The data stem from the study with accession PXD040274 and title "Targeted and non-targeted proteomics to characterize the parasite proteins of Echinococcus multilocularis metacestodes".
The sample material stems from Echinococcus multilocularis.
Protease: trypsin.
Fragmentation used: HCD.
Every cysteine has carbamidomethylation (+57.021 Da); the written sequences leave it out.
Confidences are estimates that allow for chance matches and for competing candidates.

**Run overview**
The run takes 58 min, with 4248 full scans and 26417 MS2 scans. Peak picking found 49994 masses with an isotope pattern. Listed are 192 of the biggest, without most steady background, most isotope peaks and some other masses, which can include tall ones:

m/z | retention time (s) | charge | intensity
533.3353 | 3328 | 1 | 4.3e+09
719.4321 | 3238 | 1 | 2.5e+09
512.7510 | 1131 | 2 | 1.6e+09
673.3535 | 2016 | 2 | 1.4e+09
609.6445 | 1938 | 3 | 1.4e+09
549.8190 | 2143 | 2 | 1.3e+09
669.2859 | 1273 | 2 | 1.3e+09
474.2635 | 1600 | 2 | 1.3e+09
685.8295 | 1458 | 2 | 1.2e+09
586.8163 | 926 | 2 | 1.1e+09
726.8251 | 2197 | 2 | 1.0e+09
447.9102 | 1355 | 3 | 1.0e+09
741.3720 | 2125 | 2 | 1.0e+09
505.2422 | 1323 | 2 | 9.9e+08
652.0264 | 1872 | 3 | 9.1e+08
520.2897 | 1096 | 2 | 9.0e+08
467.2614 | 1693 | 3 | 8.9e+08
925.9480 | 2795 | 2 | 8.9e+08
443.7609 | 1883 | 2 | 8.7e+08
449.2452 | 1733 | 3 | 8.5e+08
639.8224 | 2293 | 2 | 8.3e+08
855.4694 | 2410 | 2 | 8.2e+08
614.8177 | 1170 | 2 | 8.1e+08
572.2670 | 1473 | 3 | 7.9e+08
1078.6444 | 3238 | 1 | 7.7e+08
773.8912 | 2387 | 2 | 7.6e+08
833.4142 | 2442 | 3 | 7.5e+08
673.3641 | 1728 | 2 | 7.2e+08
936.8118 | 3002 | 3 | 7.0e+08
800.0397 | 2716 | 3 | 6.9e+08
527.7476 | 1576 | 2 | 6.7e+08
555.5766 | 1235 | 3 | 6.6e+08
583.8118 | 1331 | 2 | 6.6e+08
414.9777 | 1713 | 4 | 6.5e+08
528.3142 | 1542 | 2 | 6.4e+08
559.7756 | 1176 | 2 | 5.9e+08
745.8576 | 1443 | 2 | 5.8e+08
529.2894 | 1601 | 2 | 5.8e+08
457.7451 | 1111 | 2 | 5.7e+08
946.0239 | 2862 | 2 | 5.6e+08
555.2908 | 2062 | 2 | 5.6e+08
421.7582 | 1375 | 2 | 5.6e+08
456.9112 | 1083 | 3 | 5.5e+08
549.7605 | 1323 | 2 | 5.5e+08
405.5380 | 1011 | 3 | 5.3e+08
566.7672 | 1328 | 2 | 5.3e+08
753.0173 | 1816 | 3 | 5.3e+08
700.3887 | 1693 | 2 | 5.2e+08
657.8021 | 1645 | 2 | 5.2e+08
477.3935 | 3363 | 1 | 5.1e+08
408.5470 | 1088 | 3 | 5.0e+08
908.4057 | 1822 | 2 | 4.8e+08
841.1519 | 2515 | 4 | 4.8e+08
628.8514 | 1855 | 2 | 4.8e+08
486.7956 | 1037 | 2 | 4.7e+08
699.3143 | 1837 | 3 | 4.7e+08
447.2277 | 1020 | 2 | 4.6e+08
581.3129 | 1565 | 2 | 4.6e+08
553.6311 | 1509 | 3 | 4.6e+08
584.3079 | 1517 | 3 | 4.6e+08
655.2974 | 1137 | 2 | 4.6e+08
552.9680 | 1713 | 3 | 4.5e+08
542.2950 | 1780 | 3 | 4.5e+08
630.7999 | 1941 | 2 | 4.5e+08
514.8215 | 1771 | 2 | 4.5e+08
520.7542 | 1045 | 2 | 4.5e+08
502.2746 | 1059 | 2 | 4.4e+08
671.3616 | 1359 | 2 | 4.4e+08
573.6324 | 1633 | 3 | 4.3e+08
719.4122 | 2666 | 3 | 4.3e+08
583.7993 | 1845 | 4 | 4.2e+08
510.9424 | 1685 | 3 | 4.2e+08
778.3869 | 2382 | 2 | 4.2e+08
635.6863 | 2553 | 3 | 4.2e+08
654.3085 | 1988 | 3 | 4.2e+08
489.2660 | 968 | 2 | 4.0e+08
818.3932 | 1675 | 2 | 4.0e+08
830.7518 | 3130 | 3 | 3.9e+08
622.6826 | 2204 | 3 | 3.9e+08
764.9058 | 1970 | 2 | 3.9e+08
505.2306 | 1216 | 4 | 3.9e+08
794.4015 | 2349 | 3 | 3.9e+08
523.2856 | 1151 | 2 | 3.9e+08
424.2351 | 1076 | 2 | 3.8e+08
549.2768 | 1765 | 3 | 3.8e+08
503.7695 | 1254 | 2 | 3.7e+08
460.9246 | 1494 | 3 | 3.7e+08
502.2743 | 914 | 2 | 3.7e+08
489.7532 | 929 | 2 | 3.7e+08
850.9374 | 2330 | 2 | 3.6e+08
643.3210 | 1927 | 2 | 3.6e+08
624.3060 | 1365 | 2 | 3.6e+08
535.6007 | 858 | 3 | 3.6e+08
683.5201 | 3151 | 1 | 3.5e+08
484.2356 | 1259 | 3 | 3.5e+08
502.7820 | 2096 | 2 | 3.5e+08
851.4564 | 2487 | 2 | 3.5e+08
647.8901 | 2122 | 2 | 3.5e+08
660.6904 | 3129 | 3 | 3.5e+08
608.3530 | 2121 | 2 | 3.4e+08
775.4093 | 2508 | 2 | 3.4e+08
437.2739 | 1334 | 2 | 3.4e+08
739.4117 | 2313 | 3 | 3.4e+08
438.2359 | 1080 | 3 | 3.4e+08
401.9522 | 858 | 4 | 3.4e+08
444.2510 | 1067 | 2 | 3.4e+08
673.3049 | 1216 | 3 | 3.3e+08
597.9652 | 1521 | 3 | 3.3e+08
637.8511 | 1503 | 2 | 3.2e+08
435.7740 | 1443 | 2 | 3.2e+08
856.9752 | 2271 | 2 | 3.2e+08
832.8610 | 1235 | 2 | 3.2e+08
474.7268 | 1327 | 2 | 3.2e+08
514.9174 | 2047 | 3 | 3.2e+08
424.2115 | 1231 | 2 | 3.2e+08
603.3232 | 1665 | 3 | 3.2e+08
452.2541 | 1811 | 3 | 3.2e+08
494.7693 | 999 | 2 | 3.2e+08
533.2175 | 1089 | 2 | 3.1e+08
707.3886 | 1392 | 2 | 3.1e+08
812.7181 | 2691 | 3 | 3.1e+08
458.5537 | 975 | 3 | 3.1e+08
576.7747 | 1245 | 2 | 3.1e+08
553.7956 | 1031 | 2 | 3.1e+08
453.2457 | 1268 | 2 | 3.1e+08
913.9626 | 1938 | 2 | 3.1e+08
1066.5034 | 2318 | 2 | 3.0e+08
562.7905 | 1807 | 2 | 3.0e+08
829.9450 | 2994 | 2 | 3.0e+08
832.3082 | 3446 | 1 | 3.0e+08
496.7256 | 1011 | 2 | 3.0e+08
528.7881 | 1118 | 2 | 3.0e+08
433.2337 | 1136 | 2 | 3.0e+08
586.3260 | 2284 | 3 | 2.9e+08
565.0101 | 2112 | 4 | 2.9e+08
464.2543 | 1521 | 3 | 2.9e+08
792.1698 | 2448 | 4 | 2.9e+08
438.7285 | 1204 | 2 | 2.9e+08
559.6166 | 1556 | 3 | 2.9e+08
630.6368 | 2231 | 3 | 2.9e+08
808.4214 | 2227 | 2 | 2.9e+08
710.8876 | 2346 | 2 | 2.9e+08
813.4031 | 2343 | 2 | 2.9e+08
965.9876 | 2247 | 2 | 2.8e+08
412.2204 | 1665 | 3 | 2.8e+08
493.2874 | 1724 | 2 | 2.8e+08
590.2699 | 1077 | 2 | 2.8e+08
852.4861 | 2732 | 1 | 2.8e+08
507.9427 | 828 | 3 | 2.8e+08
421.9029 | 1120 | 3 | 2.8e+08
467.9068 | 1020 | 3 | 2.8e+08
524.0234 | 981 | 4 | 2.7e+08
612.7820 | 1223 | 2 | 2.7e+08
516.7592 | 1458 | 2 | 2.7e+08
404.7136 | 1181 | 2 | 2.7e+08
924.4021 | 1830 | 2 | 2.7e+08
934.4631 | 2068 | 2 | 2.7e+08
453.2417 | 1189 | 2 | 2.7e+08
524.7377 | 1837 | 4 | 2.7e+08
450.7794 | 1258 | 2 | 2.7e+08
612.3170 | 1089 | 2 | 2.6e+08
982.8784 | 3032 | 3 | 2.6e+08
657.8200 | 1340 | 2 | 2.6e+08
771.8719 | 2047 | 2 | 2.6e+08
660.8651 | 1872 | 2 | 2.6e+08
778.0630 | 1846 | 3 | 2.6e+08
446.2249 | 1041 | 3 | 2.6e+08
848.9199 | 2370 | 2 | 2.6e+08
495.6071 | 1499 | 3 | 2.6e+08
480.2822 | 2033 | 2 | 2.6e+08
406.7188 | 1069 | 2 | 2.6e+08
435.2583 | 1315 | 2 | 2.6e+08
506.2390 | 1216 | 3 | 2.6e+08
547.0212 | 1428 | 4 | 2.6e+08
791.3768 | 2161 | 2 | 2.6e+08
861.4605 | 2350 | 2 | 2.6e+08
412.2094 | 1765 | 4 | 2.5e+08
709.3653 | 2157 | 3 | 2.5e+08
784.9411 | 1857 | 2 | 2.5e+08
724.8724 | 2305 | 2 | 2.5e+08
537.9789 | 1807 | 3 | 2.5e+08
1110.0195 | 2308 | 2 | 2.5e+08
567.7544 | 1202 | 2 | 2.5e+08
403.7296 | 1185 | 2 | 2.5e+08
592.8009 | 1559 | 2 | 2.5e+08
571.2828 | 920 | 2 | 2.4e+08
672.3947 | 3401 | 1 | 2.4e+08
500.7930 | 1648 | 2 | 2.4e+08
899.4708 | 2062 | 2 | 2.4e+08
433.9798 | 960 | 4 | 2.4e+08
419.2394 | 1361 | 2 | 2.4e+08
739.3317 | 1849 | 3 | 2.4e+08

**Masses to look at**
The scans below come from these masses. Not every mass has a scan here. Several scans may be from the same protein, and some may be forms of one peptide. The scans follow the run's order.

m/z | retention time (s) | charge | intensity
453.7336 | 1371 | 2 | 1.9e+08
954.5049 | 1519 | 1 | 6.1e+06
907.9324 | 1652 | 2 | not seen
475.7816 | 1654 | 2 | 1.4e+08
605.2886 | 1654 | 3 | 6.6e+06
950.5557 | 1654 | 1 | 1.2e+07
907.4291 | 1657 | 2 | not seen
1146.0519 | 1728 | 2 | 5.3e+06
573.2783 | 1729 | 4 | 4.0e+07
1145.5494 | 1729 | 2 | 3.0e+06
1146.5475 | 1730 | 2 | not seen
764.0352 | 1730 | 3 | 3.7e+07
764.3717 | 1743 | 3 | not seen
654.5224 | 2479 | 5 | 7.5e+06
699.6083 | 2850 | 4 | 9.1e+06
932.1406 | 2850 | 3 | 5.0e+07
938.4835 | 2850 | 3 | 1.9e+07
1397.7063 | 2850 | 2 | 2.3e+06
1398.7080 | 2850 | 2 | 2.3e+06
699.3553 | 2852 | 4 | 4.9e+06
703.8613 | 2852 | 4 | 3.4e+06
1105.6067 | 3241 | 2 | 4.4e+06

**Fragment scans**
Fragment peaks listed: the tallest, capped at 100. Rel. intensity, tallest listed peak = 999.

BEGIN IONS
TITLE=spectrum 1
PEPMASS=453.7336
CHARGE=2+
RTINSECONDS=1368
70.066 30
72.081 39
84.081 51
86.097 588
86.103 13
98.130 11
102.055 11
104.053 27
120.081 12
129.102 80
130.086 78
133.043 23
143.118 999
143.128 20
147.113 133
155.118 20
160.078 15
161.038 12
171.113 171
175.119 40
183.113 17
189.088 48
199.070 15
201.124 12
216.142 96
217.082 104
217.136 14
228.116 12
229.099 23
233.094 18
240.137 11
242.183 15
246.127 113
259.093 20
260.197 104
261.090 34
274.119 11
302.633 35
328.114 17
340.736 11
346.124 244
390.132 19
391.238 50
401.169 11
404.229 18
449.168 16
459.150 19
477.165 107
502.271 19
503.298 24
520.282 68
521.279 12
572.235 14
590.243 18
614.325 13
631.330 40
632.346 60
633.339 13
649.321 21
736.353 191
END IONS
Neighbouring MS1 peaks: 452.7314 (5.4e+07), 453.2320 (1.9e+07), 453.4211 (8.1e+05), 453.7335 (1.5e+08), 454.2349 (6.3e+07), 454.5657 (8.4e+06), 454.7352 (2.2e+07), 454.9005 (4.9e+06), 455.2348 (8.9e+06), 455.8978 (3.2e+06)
Identified fragments: 84.08 (Imm-K-17) | 86.10 (Imm-L/I) | 102.06 (Imm-E) | 104.05 (Imm-M) | 129.10 (y1-18) | 130.09 (y1-17) | 143.12 (a2) | 147.11 (y1) | 171.11 (b2) | 183.11 (LS-18 internal) | 189.09 (SE-28 internal) | 199.07 (SE-18 internal) | 201.12 (LS internal) | 217.08 (SE internal) | 233.09 (EM-28 internal) | 240.14 (b3-18) | 259.09 (EE internal) | 260.20 (y2) | 261.09 (EM internal) | 328.11 (SEE-18 internal) | 346.12 (SEE internal) | 390.13 (EEM internal) | 391.24 (y3) | 477.17 (SEEM internal) | 502.27 (y4-18) | 520.28 (y4) | 649.32 (y5) | 736.35 (y6)
Proposed sequence: GLSEEMIK, probability 99%

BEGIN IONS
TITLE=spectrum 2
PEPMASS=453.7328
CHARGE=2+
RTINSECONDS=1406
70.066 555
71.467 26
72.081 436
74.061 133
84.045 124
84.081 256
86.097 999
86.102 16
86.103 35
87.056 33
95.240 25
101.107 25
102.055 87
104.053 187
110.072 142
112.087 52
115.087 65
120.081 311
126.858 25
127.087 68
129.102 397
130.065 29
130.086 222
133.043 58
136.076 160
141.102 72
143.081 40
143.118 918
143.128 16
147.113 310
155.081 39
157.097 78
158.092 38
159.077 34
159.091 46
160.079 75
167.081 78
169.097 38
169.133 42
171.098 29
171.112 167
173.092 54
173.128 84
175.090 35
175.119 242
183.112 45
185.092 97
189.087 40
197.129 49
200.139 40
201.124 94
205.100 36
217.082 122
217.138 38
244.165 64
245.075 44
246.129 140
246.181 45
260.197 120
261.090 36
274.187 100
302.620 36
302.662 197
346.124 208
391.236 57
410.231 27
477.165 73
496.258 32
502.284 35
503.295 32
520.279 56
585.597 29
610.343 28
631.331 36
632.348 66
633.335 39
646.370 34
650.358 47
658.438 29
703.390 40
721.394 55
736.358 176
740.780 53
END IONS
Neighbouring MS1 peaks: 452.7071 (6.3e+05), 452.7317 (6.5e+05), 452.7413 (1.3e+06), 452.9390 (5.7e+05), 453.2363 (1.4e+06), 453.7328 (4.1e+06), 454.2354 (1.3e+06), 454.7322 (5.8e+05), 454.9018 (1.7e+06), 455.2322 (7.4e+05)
The same precursor as scan 1. Recurring here: that scan's b2, y1, y2, y3, y4 and y6.
Identified fragments: 84.05 (Imm-E-18) | 84.08 (Imm-K-17) | 86.10 (Imm-L/I) | 101.11 (Imm-K) | 102.06 (Imm-E) | 104.05 (Imm-M) | 129.10 (y1-18) | 130.09 (y1-17) | 143.12 (a2) | 147.11 (y1) | 171.11 (b2) | 260.20 (y2) | 346.12 (SEE internal) | 391.24 (y3) | 477.17 (SEEM internal) | 520.28 (y4) | 736.36 (y6)
Proposed sequence: GLSEEMIK, probability 99%

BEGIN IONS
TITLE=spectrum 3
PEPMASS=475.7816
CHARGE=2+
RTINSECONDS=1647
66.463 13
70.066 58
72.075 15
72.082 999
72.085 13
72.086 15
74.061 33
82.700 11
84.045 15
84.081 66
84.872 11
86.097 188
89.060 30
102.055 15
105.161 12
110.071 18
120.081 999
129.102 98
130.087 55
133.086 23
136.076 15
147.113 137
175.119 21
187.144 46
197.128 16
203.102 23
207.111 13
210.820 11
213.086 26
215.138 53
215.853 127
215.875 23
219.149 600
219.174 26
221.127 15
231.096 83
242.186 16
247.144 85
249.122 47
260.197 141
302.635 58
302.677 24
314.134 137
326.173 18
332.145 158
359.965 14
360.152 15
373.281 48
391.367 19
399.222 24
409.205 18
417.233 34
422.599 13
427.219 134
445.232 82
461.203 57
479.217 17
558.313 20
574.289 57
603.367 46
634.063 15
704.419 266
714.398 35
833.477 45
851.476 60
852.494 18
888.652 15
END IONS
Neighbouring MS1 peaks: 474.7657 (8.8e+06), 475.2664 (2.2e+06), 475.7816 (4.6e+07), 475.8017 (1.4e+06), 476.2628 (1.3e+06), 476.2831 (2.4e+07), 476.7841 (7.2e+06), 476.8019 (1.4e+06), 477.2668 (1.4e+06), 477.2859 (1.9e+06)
Identified fragments: 72.08 (Imm-V) | 74.06 (Imm-T) | 84.05 (Imm-E-18) | 84.08 (Imm-K-17) | 86.10 (Imm-L/I) | 102.06 (Imm-E) | 120.08 (Imm-F) | 129.10 (y1-18) | 130.09 (y1-17) | 147.11 (y1) | 187.14 (TI-28 internal) | 197.13 (TI-18 internal) | 203.10 (TE-28 internal) | 213.09 (TE-18 internal) | 215.14 (TI internal) | 219.15 (a2) | 221.13 (FT-28 internal) | 231.10 (TE internal) | 242.19 (y2-18) | 247.14 (b2) | 249.12 (FT internal) | 260.20 (y2) | 314.13 (TET-18 internal) | 332.15 (TET internal) | 373.28 (y3) | 445.23 (TETI internal) | 479.22 (FTET internal) | 603.37 (y5) | 704.42 (y6) | 833.48 (y7-18)
Proposed sequence: VFTETIIK, probability 99%

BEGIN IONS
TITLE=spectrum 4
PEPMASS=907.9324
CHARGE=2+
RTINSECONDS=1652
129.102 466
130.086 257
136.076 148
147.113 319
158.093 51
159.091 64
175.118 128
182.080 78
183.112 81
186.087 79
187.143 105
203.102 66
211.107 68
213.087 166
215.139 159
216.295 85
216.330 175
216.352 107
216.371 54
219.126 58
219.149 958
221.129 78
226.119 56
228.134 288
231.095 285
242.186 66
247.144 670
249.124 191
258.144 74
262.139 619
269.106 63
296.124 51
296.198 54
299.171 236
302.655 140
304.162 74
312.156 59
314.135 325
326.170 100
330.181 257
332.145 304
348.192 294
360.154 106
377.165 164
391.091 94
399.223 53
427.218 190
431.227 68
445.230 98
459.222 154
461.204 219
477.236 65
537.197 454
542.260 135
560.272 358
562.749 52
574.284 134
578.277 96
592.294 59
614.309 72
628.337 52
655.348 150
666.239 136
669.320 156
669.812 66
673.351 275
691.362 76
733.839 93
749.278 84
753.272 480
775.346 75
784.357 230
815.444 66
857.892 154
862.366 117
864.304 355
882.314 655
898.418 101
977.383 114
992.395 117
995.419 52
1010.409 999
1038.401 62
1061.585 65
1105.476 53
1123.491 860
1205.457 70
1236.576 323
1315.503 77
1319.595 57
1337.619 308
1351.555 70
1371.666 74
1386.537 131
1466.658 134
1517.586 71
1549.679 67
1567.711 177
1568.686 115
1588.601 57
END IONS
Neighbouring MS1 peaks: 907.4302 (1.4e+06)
Identified fragments: 129.10 (y1-18) | 130.09 (y1-17) | 147.11 (y1) | 187.14 (TI-28 internal) | 215.14 (TI internal) | 219.15 (a2) | 221.13 (FT-28 internal) | 242.19 (IK internal) | 247.14 (b2) | 249.12 (FT internal) | 258.14 (KE internal) | 262.14 (y2) | 314.14 (TET-18 internal) | 330.18 (b3-18) | 332.15 (TET internal) | 348.19 (b3) | 377.17 (y3) | 391.09 (CDD internal) | 445.23 (TETI internal) | 459.22 (b4-18) | 477.24 (b4) | 537.20 (y4) | 560.27 (b5-18) | 578.28 (b5) | 666.24 (y5) | 669.32 (y11^2+) | 673.35 (b6-18) | 691.36 (b6) | 733.84 (y12^2+) | 753.27 (y6) | 784.36 (y13^2+) | 857.89 (y14^2+) | 864.30 (y7-18) | 882.31 (y7) | 898.42 (p-18^2+) | 992.40 (y8-18) | 1010.41 (y8) | 1061.59 (b9) | 1105.48 (y9-18) | 1123.49 (y9) | 1236.58 (y10) | 1337.62 (y11) | 1466.66 (y12) | 1567.71 (y13)
Proposed sequence: VFTETIIKESECDDK as its M+1 isotope, probability 99%

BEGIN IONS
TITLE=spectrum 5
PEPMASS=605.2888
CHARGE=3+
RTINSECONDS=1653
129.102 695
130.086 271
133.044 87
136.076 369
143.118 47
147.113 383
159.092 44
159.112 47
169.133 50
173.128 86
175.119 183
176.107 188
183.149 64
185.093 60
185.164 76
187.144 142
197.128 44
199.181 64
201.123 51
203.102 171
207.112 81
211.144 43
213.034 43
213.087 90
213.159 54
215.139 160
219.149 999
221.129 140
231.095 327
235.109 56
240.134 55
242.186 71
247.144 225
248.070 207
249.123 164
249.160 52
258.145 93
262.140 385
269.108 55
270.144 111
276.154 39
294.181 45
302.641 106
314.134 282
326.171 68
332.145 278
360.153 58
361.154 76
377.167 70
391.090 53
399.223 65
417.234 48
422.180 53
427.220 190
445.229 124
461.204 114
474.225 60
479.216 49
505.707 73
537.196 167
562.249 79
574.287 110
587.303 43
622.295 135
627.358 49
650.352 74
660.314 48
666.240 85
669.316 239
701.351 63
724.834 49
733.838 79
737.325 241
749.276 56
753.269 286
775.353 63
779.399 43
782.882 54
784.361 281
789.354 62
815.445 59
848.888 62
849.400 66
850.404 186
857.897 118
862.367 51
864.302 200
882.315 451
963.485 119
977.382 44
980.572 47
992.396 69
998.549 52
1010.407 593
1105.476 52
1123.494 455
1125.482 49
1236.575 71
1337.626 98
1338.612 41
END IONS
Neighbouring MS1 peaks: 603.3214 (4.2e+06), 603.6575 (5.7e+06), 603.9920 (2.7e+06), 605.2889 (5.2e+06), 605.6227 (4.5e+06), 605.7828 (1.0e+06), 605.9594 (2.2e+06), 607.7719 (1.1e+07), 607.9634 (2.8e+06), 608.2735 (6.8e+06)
Compared with scan 3, the neutral mass is about 863.30 Da heavier. Shared peaks include that scan's b2 and y1. Shifted by that mass: that scan's y2 to 1123.49 (y9 here), y3 to 1236.58 (y10 here).
Identified fragments: 129.10 (y1-18) | 130.09 (y1-17) | 133.04 (Imm-C(cam)) | 147.11 (y1) | 187.14 (TI-28 internal) | 197.13 (TI-18 internal) | 203.10 (TE-28 internal) | 213.09 (TE-18 internal) | 215.14 (TI internal) | 219.15 (a2) | 221.13 (FT-28 internal) | 231.10 (TE internal) | 240.13 (KE-18 internal) | 242.19 (IK internal) | 247.14 (b2) | 249.12 (FT internal) | 258.15 (KE internal) | 262.14 (y2) | 314.13 (TET-18 internal) | 332.15 (TET internal) | 377.17 (y3) | 391.09 (CDD internal) | 445.23 (TETI internal) | 479.22 (FTET internal) | 505.71 (y8^2+) | 537.20 (y4) | 562.25 (y9^2+) | 660.31 (y11-18^2+) | 666.24 (y5) | 669.32 (y11^2+) | 724.83 (y12-18^2+) | 733.84 (y12^2+) | 753.27 (y6) | 775.35 (y13-18^2+) | 784.36 (y13^2+) | 848.89 (y14-18^2+) | 857.90 (y14^2+) | 864.30 (y7-18) | 882.32 (y7) | 992.40 (y8-18) | 1010.41 (y8) | 1105.48 (y9-18) | 1123.49 (y9) | 1236.58 (y10) | 1337.63 (y11)
Proposed sequence: VFTETIIKESECDDK, probability 99%

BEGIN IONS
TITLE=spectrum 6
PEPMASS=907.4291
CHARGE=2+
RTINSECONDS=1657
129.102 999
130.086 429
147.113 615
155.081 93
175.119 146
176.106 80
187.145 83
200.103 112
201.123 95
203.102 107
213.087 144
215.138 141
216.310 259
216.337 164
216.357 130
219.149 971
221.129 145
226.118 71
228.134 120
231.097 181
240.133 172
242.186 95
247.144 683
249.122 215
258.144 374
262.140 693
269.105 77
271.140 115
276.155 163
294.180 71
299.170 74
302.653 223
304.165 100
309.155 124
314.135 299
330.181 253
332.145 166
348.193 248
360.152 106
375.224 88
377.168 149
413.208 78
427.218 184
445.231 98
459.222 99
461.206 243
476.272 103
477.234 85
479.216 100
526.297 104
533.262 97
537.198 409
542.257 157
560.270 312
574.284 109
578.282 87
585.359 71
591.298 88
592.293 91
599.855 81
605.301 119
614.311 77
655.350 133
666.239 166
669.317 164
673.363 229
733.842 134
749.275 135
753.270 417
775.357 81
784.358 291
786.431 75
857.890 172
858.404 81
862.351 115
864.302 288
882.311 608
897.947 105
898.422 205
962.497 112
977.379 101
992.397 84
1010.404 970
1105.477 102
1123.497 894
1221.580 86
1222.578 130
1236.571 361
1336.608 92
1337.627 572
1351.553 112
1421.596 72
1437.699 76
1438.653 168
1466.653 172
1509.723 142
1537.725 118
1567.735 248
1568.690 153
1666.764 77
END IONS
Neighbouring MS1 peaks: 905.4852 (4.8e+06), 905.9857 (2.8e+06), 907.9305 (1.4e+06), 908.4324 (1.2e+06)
The same neutral mass as scan 5, at another charge and at about the same time. Recurring here: scan 5's y8, y9, y10, y11, y11^2+, y12^2+, y13^2+ and y14^2+.
Identified fragments: 129.10 (y1-18) | 130.09 (y1-17) | 147.11 (y1) | 187.15 (TI-28 internal) | 203.10 (TE-28 internal) | 213.09 (TE-18 internal) | 215.14 (TI internal) | 219.15 (a2) | 221.13 (FT-28 internal) | 231.10 (TE internal) | 240.13 (KE-18 internal) | 242.19 (IK internal) | 247.14 (b2) | 249.12 (FT internal) | 258.14 (KE internal) | 262.14 (y2) | 314.14 (TET-18 internal) | 330.18 (b3-18) | 332.15 (TET internal) | 348.19 (b3) | 377.17 (y3) | 445.23 (TETI internal) | 459.22 (b4-18) | 477.23 (b4) | 479.22 (FTET internal) | 537.20 (y4) | 560.27 (b5-18) | 578.28 (b5) | 666.24 (y5) | 669.32 (y11^2+) | 673.36 (b6-18) | 733.84 (y12^2+) | 753.27 (y6) | 775.36 (y13-18^2+) | 784.36 (y13^2+) | 786.43 (b7-18) | 857.89 (y14^2+) | 864.30 (y7-18) | 882.31 (y7) | 898.42 (p-18^2+) | 992.40 (y8-18) | 1010.40 (y8) | 1105.48 (y9-18) | 1123.50 (y9) | 1236.57 (y10) | 1337.63 (y11) | 1437.70 (b12) | 1466.65 (y12) | 1567.74 (y13)
Proposed sequence: VFTETIIKESECDDK, probability 99%

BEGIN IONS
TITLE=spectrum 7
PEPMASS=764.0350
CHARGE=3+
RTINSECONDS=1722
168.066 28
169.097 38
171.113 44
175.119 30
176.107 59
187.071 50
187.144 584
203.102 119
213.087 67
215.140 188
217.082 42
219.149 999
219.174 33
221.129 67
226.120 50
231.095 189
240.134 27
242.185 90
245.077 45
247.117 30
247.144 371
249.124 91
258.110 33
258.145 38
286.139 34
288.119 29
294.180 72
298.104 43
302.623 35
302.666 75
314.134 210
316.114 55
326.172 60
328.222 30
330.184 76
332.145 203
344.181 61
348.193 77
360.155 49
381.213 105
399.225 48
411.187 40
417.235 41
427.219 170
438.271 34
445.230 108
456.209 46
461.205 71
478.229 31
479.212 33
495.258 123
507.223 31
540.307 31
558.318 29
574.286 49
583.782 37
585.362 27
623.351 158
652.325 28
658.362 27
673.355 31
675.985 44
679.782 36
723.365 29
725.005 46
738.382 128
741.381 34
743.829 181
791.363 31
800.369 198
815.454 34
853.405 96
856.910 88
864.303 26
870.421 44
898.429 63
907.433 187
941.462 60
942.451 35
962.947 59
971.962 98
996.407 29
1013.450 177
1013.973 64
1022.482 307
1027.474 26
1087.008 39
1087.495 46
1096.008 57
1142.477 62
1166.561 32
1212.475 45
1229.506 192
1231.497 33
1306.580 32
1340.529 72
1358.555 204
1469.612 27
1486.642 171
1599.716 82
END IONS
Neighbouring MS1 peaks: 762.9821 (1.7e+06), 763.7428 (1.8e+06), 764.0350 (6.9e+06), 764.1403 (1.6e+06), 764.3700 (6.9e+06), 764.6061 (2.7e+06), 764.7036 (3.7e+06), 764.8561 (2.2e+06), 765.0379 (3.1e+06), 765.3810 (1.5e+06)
Against scan 5, the neutral mass is about 476.24 Da heavier. Shared peaks include that scan's b2. Shifted by that mass: scan 5's y1 to 623.35 (y5 here), y2 to 738.38 (y6 here), y3 to 853.41 (y7 here), y4 to 1013.45 (y8 here), y5 to 1142.48 (y9 here).
Identified fragments: 187.14 (TI-28 internal) | 215.14 (TI internal) | 217.08 (ES internal) | 219.15 (a2) | 221.13 (FT-28 internal) | 240.13 (KE-18 internal) | 242.19 (IK internal) | 247.14 (b2) | 249.12 (FT internal) | 258.15 (KE internal) | 294.18 (y2) | 314.13 (TET-18 internal) | 326.17 (ETI-18 internal) | 328.22 (TII internal) | 330.18 (b3-18) | 332.15 (TET internal) | 344.18 (ETI internal) | 348.19 (b3) | 381.21 (y3) | 445.23 (TETI internal) | 478.23 (y4-17) | 479.21 (FTET internal) | 495.26 (y4) | 507.22 (y8^2+) | 623.35 (y5) | 673.36 (b6-18) | 679.78 (y11^2+) | 738.38 (y6) | 743.83 (y12^2+) | 791.36 (y13-18^2+) | 800.37 (y13^2+) | 853.41 (y7) | 856.91 (y14^2+) | 898.43 (b15^2+) | 907.43 (y15^2+) | 962.95 (y16-18^2+) | 971.96 (y16^2+) | 996.41 (y8-17) | 1013.45 (y8) | 1013.97 (y17-17^2+) | 1022.48 (y17^2+) | 1087.01 (y18-18^2+) | 1087.50 (y18-17^2+) | 1096.01 (y18^2+) | 1142.48 (y9) | 1212.48 (y10-17) | 1229.51 (y10) | 1340.53 (y11-18) | 1358.56 (y11) | 1469.61 (y12-17) | 1486.64 (y12) | 1599.72 (y13)
Proposed sequence: VFTETIIKESECDDKNSFK, probability 99%

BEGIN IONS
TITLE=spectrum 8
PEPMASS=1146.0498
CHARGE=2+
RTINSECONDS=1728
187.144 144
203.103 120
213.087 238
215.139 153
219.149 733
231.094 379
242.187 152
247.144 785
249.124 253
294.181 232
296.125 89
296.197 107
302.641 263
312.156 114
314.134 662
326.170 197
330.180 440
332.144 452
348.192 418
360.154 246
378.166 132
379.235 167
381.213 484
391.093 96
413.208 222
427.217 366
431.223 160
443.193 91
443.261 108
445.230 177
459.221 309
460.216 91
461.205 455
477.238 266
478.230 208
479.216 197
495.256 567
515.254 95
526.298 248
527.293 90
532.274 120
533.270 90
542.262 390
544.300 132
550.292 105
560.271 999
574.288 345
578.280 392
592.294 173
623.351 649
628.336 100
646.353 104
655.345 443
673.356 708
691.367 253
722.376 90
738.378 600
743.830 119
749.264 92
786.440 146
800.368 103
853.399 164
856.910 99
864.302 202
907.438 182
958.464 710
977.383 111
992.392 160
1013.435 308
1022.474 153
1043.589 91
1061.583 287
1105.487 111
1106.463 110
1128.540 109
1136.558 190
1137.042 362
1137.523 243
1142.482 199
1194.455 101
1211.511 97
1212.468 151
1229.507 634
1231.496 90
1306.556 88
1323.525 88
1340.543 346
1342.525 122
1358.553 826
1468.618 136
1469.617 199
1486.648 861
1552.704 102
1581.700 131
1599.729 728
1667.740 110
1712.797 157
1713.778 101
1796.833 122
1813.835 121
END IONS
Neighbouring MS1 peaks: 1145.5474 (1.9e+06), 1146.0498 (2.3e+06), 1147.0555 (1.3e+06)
Identified fragments: 187.14 (TI-28 internal) | 215.14 (TI internal) | 219.15 (a2) | 242.19 (IK internal) | 247.14 (b2) | 249.12 (FT internal) | 294.18 (y2) | 314.13 (TET-18 internal) | 330.18 (b3-18) | 332.14 (TET internal) | 348.19 (b3) | 360.15 (FTE-18 internal) | 378.17 (FTE internal) | 381.21 (y3) | 391.09 (CDD internal) | 445.23 (TETI internal) | 459.22 (b4-18) | 477.24 (b4) | 478.23 (y4-17) | 479.22 (FTET internal) | 495.26 (y4) | 560.27 (b5-18) | 578.28 (b5) | 623.35 (y5) | 673.36 (b6-18) | 691.37 (b6) | 738.38 (y6) | 743.83 (y12^2+) | 786.44 (b7-18) | 800.37 (y13^2+) | 853.40 (y7) | 856.91 (y14^2+) | 907.44 (y15^2+) | 1013.44 (y8) | 1022.47 (y17^2+) | 1043.59 (b9-18) | 1061.58 (b9) | 1137.04 (p-17^2+) | 1142.48 (y9) | 1211.51 (y10-18) | 1212.47 (y10-17) | 1229.51 (y10) | 1340.54 (y11-18) | 1358.55 (y11) | 1469.62 (y12-17) | 1486.65 (y12) | 1552.70 (b13) | 1599.73 (y13) | 1667.74 (b14) | 1712.80 (y14) | 1796.83 (y15-17)
Proposed sequence: VFTETIIKESECDDKNSFK as its M+1 isotope, probability 99%

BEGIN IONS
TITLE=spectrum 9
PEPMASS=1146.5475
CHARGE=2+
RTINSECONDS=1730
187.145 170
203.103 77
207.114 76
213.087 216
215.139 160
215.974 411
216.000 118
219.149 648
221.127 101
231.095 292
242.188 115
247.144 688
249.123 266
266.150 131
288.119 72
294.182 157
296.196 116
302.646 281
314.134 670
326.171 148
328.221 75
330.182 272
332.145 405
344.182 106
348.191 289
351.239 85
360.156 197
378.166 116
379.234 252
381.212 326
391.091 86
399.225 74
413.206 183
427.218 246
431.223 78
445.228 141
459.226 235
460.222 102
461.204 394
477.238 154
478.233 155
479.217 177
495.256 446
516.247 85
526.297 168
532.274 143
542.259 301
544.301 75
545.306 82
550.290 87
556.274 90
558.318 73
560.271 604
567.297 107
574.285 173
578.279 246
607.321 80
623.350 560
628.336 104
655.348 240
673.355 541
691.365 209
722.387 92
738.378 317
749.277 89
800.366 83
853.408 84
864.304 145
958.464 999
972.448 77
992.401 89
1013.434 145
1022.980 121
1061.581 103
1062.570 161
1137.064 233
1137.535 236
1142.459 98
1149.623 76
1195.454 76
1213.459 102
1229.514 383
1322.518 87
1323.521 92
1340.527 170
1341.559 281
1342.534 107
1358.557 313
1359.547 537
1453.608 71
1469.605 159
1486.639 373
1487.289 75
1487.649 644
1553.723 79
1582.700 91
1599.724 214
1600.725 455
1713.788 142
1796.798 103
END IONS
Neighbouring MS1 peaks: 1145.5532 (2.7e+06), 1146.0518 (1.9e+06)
Identified fragments: 219.15 (a2) | 247.14 (b2) | 294.18 (y2) | 314.13 (TET-18 internal) | 326.17 (ETI-18 internal) | 328.22 (TII internal) | 330.18 (b3-18) | 332.15 (TET internal) | 344.18 (ETI internal) | 348.19 (b3) | 360.16 (FTE-18 internal) | 378.17 (FTE internal) | 381.21 (y3) | 391.09 (CDD internal) | 445.23 (TETI internal) | 459.23 (b4-18) | 477.24 (b4) | 478.23 (y4-17) | 479.22 (FTET internal) | 495.26 (y4) | 550.29 (a5) | 560.27 (b5-18) | 578.28 (b5) | 623.35 (y5) | 673.36 (b6-18) | 691.37 (b6) | 738.38 (y6) | 800.37 (y13^2+) | 853.41 (y7) | 1013.43 (y8) | 1061.58 (b9) | 1142.46 (y9) | 1229.51 (y10) | 1340.53 (y11-18) | 1358.56 (y11) | 1469.61 (y12-17) | 1486.64 (y12) | 1487.65 (y12 iso1) | 1582.70 (y13-17) | 1599.72 (y13) | 1600.73 (y13 iso1)
Proposed sequence: VFTETIIKESECDDKNSFK as its M+2 isotope, probability 99%

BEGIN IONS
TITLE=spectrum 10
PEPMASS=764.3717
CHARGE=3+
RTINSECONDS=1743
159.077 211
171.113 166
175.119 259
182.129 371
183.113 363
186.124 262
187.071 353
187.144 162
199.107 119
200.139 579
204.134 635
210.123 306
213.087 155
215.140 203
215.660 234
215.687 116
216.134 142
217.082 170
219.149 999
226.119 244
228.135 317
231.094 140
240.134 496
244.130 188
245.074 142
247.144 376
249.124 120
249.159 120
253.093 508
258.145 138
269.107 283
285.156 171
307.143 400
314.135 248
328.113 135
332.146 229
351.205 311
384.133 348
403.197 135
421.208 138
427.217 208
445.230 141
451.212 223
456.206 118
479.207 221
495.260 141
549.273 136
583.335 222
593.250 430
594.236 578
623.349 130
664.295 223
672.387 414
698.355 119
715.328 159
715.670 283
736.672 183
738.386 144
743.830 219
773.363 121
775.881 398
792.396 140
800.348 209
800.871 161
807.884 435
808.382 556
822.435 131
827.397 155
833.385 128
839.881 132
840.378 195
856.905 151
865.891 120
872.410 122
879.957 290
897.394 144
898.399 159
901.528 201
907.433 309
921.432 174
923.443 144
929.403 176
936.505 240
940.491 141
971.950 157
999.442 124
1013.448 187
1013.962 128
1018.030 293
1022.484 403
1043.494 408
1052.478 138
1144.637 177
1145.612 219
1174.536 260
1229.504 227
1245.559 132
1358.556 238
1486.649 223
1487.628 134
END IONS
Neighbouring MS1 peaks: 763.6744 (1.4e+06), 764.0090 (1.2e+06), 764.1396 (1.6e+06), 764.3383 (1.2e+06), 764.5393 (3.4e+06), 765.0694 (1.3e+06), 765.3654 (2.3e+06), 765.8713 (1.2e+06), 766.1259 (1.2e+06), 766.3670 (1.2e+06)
Identified fragments: 219.15 (a2) | 247.14 (b2) | 495.26 (y4) | 623.35 (y5) | 738.39 (y6) | 743.83 (y12^2+) | 856.91 (y14^2+) | 907.43 (y15^2+) | 971.95 (y16^2+) | 1013.45 (y8) | 1013.96 (y17-17^2+) | 1022.48 (y17^2+) | 1229.50 (y10) | 1358.56 (y11) | 1486.65 (y12)
Proposed sequence: VFTETIIKESECDDKNSFK as its M+1 isotope, probability 99%

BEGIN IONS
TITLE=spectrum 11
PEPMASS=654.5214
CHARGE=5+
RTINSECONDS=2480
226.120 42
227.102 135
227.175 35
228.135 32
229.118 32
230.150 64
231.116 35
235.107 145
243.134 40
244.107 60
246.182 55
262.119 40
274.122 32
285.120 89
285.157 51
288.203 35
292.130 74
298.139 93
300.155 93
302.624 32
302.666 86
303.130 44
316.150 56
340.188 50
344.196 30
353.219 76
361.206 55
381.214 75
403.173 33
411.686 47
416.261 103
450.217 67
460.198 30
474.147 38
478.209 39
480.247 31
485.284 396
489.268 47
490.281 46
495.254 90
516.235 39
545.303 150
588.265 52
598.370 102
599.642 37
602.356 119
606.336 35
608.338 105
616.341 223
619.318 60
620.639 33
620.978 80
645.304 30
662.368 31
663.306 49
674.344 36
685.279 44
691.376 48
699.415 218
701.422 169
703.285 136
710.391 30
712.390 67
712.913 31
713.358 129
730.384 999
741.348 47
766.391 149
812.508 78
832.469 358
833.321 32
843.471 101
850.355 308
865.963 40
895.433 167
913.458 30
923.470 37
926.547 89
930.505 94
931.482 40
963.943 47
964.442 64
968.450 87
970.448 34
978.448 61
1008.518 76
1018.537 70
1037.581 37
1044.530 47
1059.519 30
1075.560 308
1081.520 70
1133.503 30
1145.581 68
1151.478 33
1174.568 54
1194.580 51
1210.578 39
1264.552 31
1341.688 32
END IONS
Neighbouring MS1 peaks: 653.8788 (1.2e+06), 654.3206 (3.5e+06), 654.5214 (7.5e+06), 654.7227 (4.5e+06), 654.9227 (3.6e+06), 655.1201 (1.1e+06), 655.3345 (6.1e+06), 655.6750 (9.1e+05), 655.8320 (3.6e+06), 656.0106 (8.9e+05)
Identified fragments: 230.15 (b2) | 285.12 (TNS-18 internal) | 288.20 (y2) | 298.14 (DSL-18 internal) | 300.16 (y5-17^2+) | 303.13 (TNS internal) | 316.15 (DSL internal) | 344.20 (b3) | 416.26 (y3) | 474.15 (NEDD internal) | 545.30 (y4) | 588.27 (b5) | 616.34 (y5) | 662.37 (y12-18^2+) | 685.28 (b6-18) | 703.29 (b6) | 713.36 (y6-17) | 730.38 (y6) | 833.32 (b7-17) | 843.47 (y7) | 850.36 (b7) | 913.46 (y8-17) | 930.51 (y8) | 963.94 (b17^2+) | 964.44 (b17^2+ iso1) | 1044.53 (y9) | 1145.58 (y10) | 1151.48 (b10) | 1264.55 (b11) | 1341.69 (y12)
Proposed sequence: TKNEDDFVDSLFNSAKDPVTNSINAEQLR as its M+1 isotope, probability 98%

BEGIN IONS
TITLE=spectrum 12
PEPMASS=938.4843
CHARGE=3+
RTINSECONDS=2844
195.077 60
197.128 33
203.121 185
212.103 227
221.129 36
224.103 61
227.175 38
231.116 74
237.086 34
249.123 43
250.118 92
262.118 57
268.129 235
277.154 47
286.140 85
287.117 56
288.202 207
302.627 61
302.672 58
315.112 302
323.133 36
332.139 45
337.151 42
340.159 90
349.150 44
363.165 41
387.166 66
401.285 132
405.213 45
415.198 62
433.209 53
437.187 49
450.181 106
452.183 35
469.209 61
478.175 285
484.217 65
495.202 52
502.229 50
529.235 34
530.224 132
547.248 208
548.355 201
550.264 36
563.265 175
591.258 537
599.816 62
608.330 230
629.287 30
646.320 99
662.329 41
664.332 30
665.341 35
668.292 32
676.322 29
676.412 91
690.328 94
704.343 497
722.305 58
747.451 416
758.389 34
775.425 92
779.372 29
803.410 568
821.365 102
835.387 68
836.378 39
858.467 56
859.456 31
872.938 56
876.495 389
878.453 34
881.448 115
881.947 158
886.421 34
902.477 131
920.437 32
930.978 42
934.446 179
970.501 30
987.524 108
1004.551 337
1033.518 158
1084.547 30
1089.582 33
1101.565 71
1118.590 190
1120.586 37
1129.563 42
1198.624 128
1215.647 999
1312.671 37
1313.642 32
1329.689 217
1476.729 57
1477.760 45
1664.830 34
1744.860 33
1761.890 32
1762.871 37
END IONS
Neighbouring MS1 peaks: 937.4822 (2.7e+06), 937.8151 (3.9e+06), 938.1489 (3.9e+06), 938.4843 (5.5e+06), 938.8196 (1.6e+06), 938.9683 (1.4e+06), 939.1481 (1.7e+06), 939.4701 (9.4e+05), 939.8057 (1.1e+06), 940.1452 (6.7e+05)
Identified fragments: 268.13 (PST-18 internal) | 286.14 (PST internal) | 288.20 (y2) | 315.11 (PGC internal) | 340.16 (PNQ internal) | 363.17 (TFN internal) | 401.29 (y3) | 433.21 (PSTF internal) | 437.19 (CYL internal) | 478.18 (PGCY internal) | 547.25 (PSTFN internal) | 548.36 (y4) | 591.26 (PGCYL internal) | 599.82 (y10-17^2+) | 608.33 (y10^2+) | 665.34 (y11^2+) | 676.41 (y5) | 704.34 (PGCYLI internal) | 747.45 (y6) | 872.94 (y15-17^2+) | 876.50 (y7) | 881.45 (y15^2+) | 881.95 (y15^2+ iso1) | 930.98 (y16^2+) | 987.52 (y17^2+) | 1004.55 (y8) | 1101.57 (y9-17) | 1118.59 (y9) | 1198.62 (y10-17) | 1215.65 (y10) | 1312.67 (y11-17) | 1329.69 (y11) | 1664.83 (y14) | 1744.86 (y15-17) | 1761.89 (y15)
Proposed sequence: VM(+15.99)PGCYLIVPSTFNPNQEAQFIIR as its M+3 isotope, probability 50%; alternatively VMPGCYLIVP(+15.99)STFNPNQEAQFIIR as its M+3 isotope, probability 25%; alternatively VMP(+15.99)GCYLIVPSTFNPNQEAQFIIR as its M+3 isotope, probability 10%
Too few site-determining ions to place the modification firmly.

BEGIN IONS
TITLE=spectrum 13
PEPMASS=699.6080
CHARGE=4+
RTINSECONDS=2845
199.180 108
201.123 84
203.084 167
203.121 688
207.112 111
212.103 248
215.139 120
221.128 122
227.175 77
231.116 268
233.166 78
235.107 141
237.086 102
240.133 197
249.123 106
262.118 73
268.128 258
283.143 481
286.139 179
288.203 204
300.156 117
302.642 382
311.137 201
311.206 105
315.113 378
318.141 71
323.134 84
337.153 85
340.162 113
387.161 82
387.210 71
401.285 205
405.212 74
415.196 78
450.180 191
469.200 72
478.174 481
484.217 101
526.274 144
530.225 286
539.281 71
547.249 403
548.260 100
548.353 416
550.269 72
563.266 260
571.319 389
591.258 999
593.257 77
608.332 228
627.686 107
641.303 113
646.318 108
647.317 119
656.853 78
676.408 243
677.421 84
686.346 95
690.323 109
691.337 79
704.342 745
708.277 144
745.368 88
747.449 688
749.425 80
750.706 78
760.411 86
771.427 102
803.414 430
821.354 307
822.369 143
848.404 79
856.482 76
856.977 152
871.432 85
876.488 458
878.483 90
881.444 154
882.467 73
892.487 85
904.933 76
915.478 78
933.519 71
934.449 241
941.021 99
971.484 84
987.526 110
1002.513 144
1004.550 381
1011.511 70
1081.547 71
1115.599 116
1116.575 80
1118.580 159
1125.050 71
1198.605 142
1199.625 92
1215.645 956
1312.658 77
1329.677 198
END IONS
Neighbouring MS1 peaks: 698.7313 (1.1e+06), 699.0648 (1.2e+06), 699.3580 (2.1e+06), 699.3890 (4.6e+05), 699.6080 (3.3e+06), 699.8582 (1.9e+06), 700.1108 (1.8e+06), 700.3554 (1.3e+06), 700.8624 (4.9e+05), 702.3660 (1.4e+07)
Identified fragments: 203.12 (a2) | 231.12 (b2) | 268.13 (PST-18 internal) | 286.14 (PST internal) | 288.20 (y2) | 315.11 (PGC internal) | 340.16 (PNQ internal) | 401.29 (y3) | 469.20 (PNQE internal) | 478.17 (PGCY internal) | 547.25 (PSTFN internal) | 548.35 (y4) | 550.27 (CYLI internal) | 591.26 (PGCYL internal) | 608.33 (y10^2+) | 676.41 (y5) | 704.34 (PGCYLI internal) | 708.28 (b6) | 747.45 (y6) | 821.35 (b7) | 876.49 (y7) | 881.44 (y15^2+) | 934.45 (b8) | 987.53 (y17^2+) | 1004.55 (y8) | 1116.58 (y19-18^2+) | 1118.58 (y9) | 1198.61 (y10-17) | 1215.65 (y10) | 1312.66 (y11-17) | 1329.68 (y11)
Proposed sequence: VMPGCYLIVPSTFNPNQEAQFIIR as its M+1 isotope, probability 99%

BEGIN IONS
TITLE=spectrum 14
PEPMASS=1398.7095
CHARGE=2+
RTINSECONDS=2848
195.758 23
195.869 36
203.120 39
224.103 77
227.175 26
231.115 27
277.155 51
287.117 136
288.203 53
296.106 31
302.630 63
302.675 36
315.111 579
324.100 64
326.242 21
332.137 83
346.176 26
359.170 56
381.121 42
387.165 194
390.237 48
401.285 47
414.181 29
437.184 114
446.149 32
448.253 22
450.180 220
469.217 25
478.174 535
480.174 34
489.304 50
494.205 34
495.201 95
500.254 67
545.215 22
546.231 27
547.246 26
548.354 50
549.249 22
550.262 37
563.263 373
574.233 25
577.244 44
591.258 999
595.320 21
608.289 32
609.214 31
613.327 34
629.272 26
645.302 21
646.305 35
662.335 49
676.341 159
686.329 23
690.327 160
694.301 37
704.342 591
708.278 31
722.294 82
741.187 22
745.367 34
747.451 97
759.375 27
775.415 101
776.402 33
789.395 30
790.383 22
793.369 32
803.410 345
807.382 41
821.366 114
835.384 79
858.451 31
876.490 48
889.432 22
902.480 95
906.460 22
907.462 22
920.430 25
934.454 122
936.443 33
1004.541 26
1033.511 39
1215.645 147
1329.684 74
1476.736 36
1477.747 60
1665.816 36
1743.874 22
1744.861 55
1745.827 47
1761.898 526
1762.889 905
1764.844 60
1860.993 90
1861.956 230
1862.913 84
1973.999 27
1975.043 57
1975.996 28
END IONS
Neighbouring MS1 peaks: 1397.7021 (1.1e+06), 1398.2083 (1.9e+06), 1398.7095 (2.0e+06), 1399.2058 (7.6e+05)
Identified fragments: 203.12 (a2) | 231.12 (b2) | 288.20 (y2) | 401.29 (y3) | 545.22 (b5) | 548.35 (y4) | 708.28 (b6) | 747.45 (y6) | 789.40 (y13^2+) | 793.37 (a7) | 821.37 (b7) | 876.49 (y7) | 906.46 (a8) | 907.46 (a8 iso1) | 934.45 (b8) | 1004.54 (y8) | 1033.51 (b9) | 1215.65 (y10) | 1329.68 (y11) | 1476.74 (y12) | 1477.75 (y12 iso1) | 1743.87 (y15-18) | 1744.86 (y15-17) | 1761.90 (y15) | 1762.89 (y15 iso1) | 1860.99 (y16)
Proposed sequence: VMPGCYLIVPSTFNPNQEAQFIIR as its M+2 isotope, probability 65%; alternatively VMPGCYLIVPSTFN(+0.98)PNQEAQFIIR as its M+1 isotope, probability 30%
The extra dalton could be deamidation or an isotope peak.

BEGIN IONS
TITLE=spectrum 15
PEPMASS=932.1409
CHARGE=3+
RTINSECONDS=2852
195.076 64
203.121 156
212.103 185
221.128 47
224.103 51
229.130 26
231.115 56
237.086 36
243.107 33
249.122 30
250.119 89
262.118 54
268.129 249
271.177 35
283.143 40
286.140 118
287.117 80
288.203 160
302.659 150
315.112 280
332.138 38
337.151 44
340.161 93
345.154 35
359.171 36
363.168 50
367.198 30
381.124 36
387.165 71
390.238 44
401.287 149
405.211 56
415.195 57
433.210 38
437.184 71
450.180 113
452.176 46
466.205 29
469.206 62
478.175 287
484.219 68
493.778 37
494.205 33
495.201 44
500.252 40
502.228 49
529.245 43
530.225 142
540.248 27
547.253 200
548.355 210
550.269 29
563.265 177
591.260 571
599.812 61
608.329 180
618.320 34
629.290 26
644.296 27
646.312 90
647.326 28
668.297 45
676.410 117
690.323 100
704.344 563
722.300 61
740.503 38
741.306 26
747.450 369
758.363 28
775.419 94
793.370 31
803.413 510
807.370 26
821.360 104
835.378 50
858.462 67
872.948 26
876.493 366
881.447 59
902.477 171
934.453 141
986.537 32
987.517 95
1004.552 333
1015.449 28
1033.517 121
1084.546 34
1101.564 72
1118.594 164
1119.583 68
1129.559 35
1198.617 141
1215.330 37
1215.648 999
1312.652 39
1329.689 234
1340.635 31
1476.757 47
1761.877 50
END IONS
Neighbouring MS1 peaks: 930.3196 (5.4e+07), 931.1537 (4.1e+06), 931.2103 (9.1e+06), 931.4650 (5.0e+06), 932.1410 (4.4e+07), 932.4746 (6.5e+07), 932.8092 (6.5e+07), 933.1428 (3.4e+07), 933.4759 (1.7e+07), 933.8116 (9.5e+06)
Identified fragments: 203.12 (a2) | 212.10 (NP internal) | 221.13 (TF-28 internal) | 231.12 (b2) | 243.11 (NQ internal) | 249.12 (TF internal) | 262.12 (FN internal) | 268.13 (PST-18 internal) | 271.18 (y2-17) | 286.14 (PST internal) | 288.20 (y2) | 315.11 (PGC internal) | 340.16 (PNQ internal) | 345.15 (TFN-18 internal) | 359.17 (FNP internal) | 363.17 (TFN internal) | 381.12 (GCY internal) | 390.24 (YLI internal) | 401.29 (y3) | 433.21 (PSTF internal) | 437.18 (CYL internal) | 469.21 (PNQE internal) | 478.18 (PGCY internal) | 493.78 (y8-18^2+) | 494.21 (GCYL internal) | 547.25 (PSTFN internal) | 548.36 (y4) | 550.27 (CYLI internal) | 591.26 (PGCYL internal) | 599.81 (y10-17^2+) | 608.33 (y10^2+) | 668.30 (PNQEAQ internal) | 676.41 (y5) | 704.34 (PGCYLI internal) | 747.45 (y6) | 793.37 (a7) | 821.36 (b7) | 876.49 (y7) | 881.45 (y15^2+) | 934.45 (b8) | 986.54 (y8-18) | 987.52 (y17^2+) | 1004.55 (y8) | 1033.52 (b9) | 1101.56 (y9-17) | 1118.59 (y9) | 1198.62 (y10-17) | 1215.65 (y10) | 1312.65 (y11-17) | 1329.69 (y11) | 1476.76 (y12) | 1761.88 (y15)
Proposed sequence: VMPGCYLIVPSTFNPNQEAQFIIR, probability 99%

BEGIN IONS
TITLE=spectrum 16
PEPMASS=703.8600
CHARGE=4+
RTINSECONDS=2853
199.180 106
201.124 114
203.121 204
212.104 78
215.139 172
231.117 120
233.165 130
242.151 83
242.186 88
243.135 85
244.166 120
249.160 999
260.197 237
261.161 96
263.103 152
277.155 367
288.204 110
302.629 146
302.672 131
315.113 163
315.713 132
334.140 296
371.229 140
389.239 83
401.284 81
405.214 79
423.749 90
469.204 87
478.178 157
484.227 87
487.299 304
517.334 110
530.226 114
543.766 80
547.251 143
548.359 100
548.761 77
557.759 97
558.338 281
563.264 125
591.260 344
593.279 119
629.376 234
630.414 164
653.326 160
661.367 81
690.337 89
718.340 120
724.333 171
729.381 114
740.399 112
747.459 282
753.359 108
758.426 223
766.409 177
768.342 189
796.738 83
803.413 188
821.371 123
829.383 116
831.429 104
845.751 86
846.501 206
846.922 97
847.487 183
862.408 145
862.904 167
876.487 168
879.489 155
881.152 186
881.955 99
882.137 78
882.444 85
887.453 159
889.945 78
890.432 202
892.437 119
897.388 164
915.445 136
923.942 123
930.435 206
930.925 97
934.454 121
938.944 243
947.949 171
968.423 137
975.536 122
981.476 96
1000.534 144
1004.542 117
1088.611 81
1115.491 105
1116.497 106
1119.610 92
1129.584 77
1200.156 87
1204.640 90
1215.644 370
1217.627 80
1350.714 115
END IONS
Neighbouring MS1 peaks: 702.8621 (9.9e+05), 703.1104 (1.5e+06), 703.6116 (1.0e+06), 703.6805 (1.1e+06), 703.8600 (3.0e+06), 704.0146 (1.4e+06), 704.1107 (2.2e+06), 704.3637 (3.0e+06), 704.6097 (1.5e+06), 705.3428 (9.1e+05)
Identified fragments: 242.19 (y2-18) | 249.16 (a2) | 260.20 (y2) | 277.16 (b2) | 315.71 (y5^2+) | 334.14 (FDA internal) | 371.23 (y3-18) | 389.24 (y3) | 423.75 (y7^2+) | 517.33 (y4) | 630.41 (y5) | 796.74 (y21^3+) | 845.75 (y22^3+) | 846.50 (y7) | 862.41 (b15^2+) | 862.90 (b15^2+ iso1) | 975.54 (y8) | 1088.61 (y9) | 1350.71 (y11)
Proposed sequence: YLFDALKDAESHAFDLETDLKELK as its M+1 isotope, probability 90%

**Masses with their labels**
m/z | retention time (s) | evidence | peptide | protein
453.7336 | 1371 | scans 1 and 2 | GLSEEMIK | Calpain (A0A068YBR8)
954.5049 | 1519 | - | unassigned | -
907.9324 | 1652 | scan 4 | VFTETIIKESECDDK as its M+1 isotope | Calpain (A0A068YBR8)
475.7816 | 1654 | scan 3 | VFTETIIK | Calpain (A0A068YBR8)
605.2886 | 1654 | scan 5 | VFTETIIKESECDDK | Calpain (A0A068YBR8)
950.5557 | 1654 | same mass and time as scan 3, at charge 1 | VFTETIIK | Calpain (A0A068YBR8)
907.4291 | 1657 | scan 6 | VFTETIIKESECDDK | Calpain (A0A068YBR8)
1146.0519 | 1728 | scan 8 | VFTETIIKESECDDKNSFK as its M+1 isotope | Calpain (A0A068YBR8)
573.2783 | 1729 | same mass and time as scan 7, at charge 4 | VFTETIIKESECDDKNSFK | Calpain (A0A068YBR8)
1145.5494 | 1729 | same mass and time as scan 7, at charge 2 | VFTETIIKESECDDKNSFK | Calpain (A0A068YBR8)
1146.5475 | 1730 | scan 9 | VFTETIIKESECDDKNSFK as its M+2 isotope | Calpain (A0A068YBR8)
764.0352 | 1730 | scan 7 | VFTETIIKESECDDKNSFK | Calpain (A0A068YBR8)
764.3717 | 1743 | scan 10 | VFTETIIKESECDDKNSFK as its M+1 isotope | Calpain (A0A068YBR8)
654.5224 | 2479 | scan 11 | TKNEDDFVDSLFNSAKDPVTNSINAEQLR as its M+1 isotope | Calpain (A0A068YBR8)
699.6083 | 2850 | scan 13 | VMPGCYLIVPSTFNPNQEAQFIIR as its M+1 isotope | Calpain (A0A068YBR8)
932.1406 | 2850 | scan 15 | VMPGCYLIVPSTFNPNQEAQFIIR | Calpain (A0A068YBR8)
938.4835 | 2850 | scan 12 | VM(+15.99)PGCYLIVPSTFNPNQEAQFIIR as its M+3 isotope (site uncertain) | Calpain (A0A068YBR8)
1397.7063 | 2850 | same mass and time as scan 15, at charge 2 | VMPGCYLIVPSTFNPNQEAQFIIR | Calpain (A0A068YBR8)
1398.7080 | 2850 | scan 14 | VMPGCYLIVPSTFNPNQEAQFIIR as its M+2 isotope (uncertain) | Calpain (A0A068YBR8)
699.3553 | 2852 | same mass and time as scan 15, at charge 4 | VMPGCYLIVPSTFNPNQEAQFIIR | Calpain (A0A068YBR8)
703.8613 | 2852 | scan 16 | YLFDALKDAESHAFDLETDLKELK as its M+1 isotope | -
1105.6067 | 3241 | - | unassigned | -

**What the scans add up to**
- Scans 1, 2, 3, 4, 5, 6, 7, 8, 9, 10, 11, 12, 13, 14 and 15: 6 peptides of Calpain (EmuJ_000719700, A0A068YBR8). These scans cover residues 520-570 and 578-606 of its 754 residues.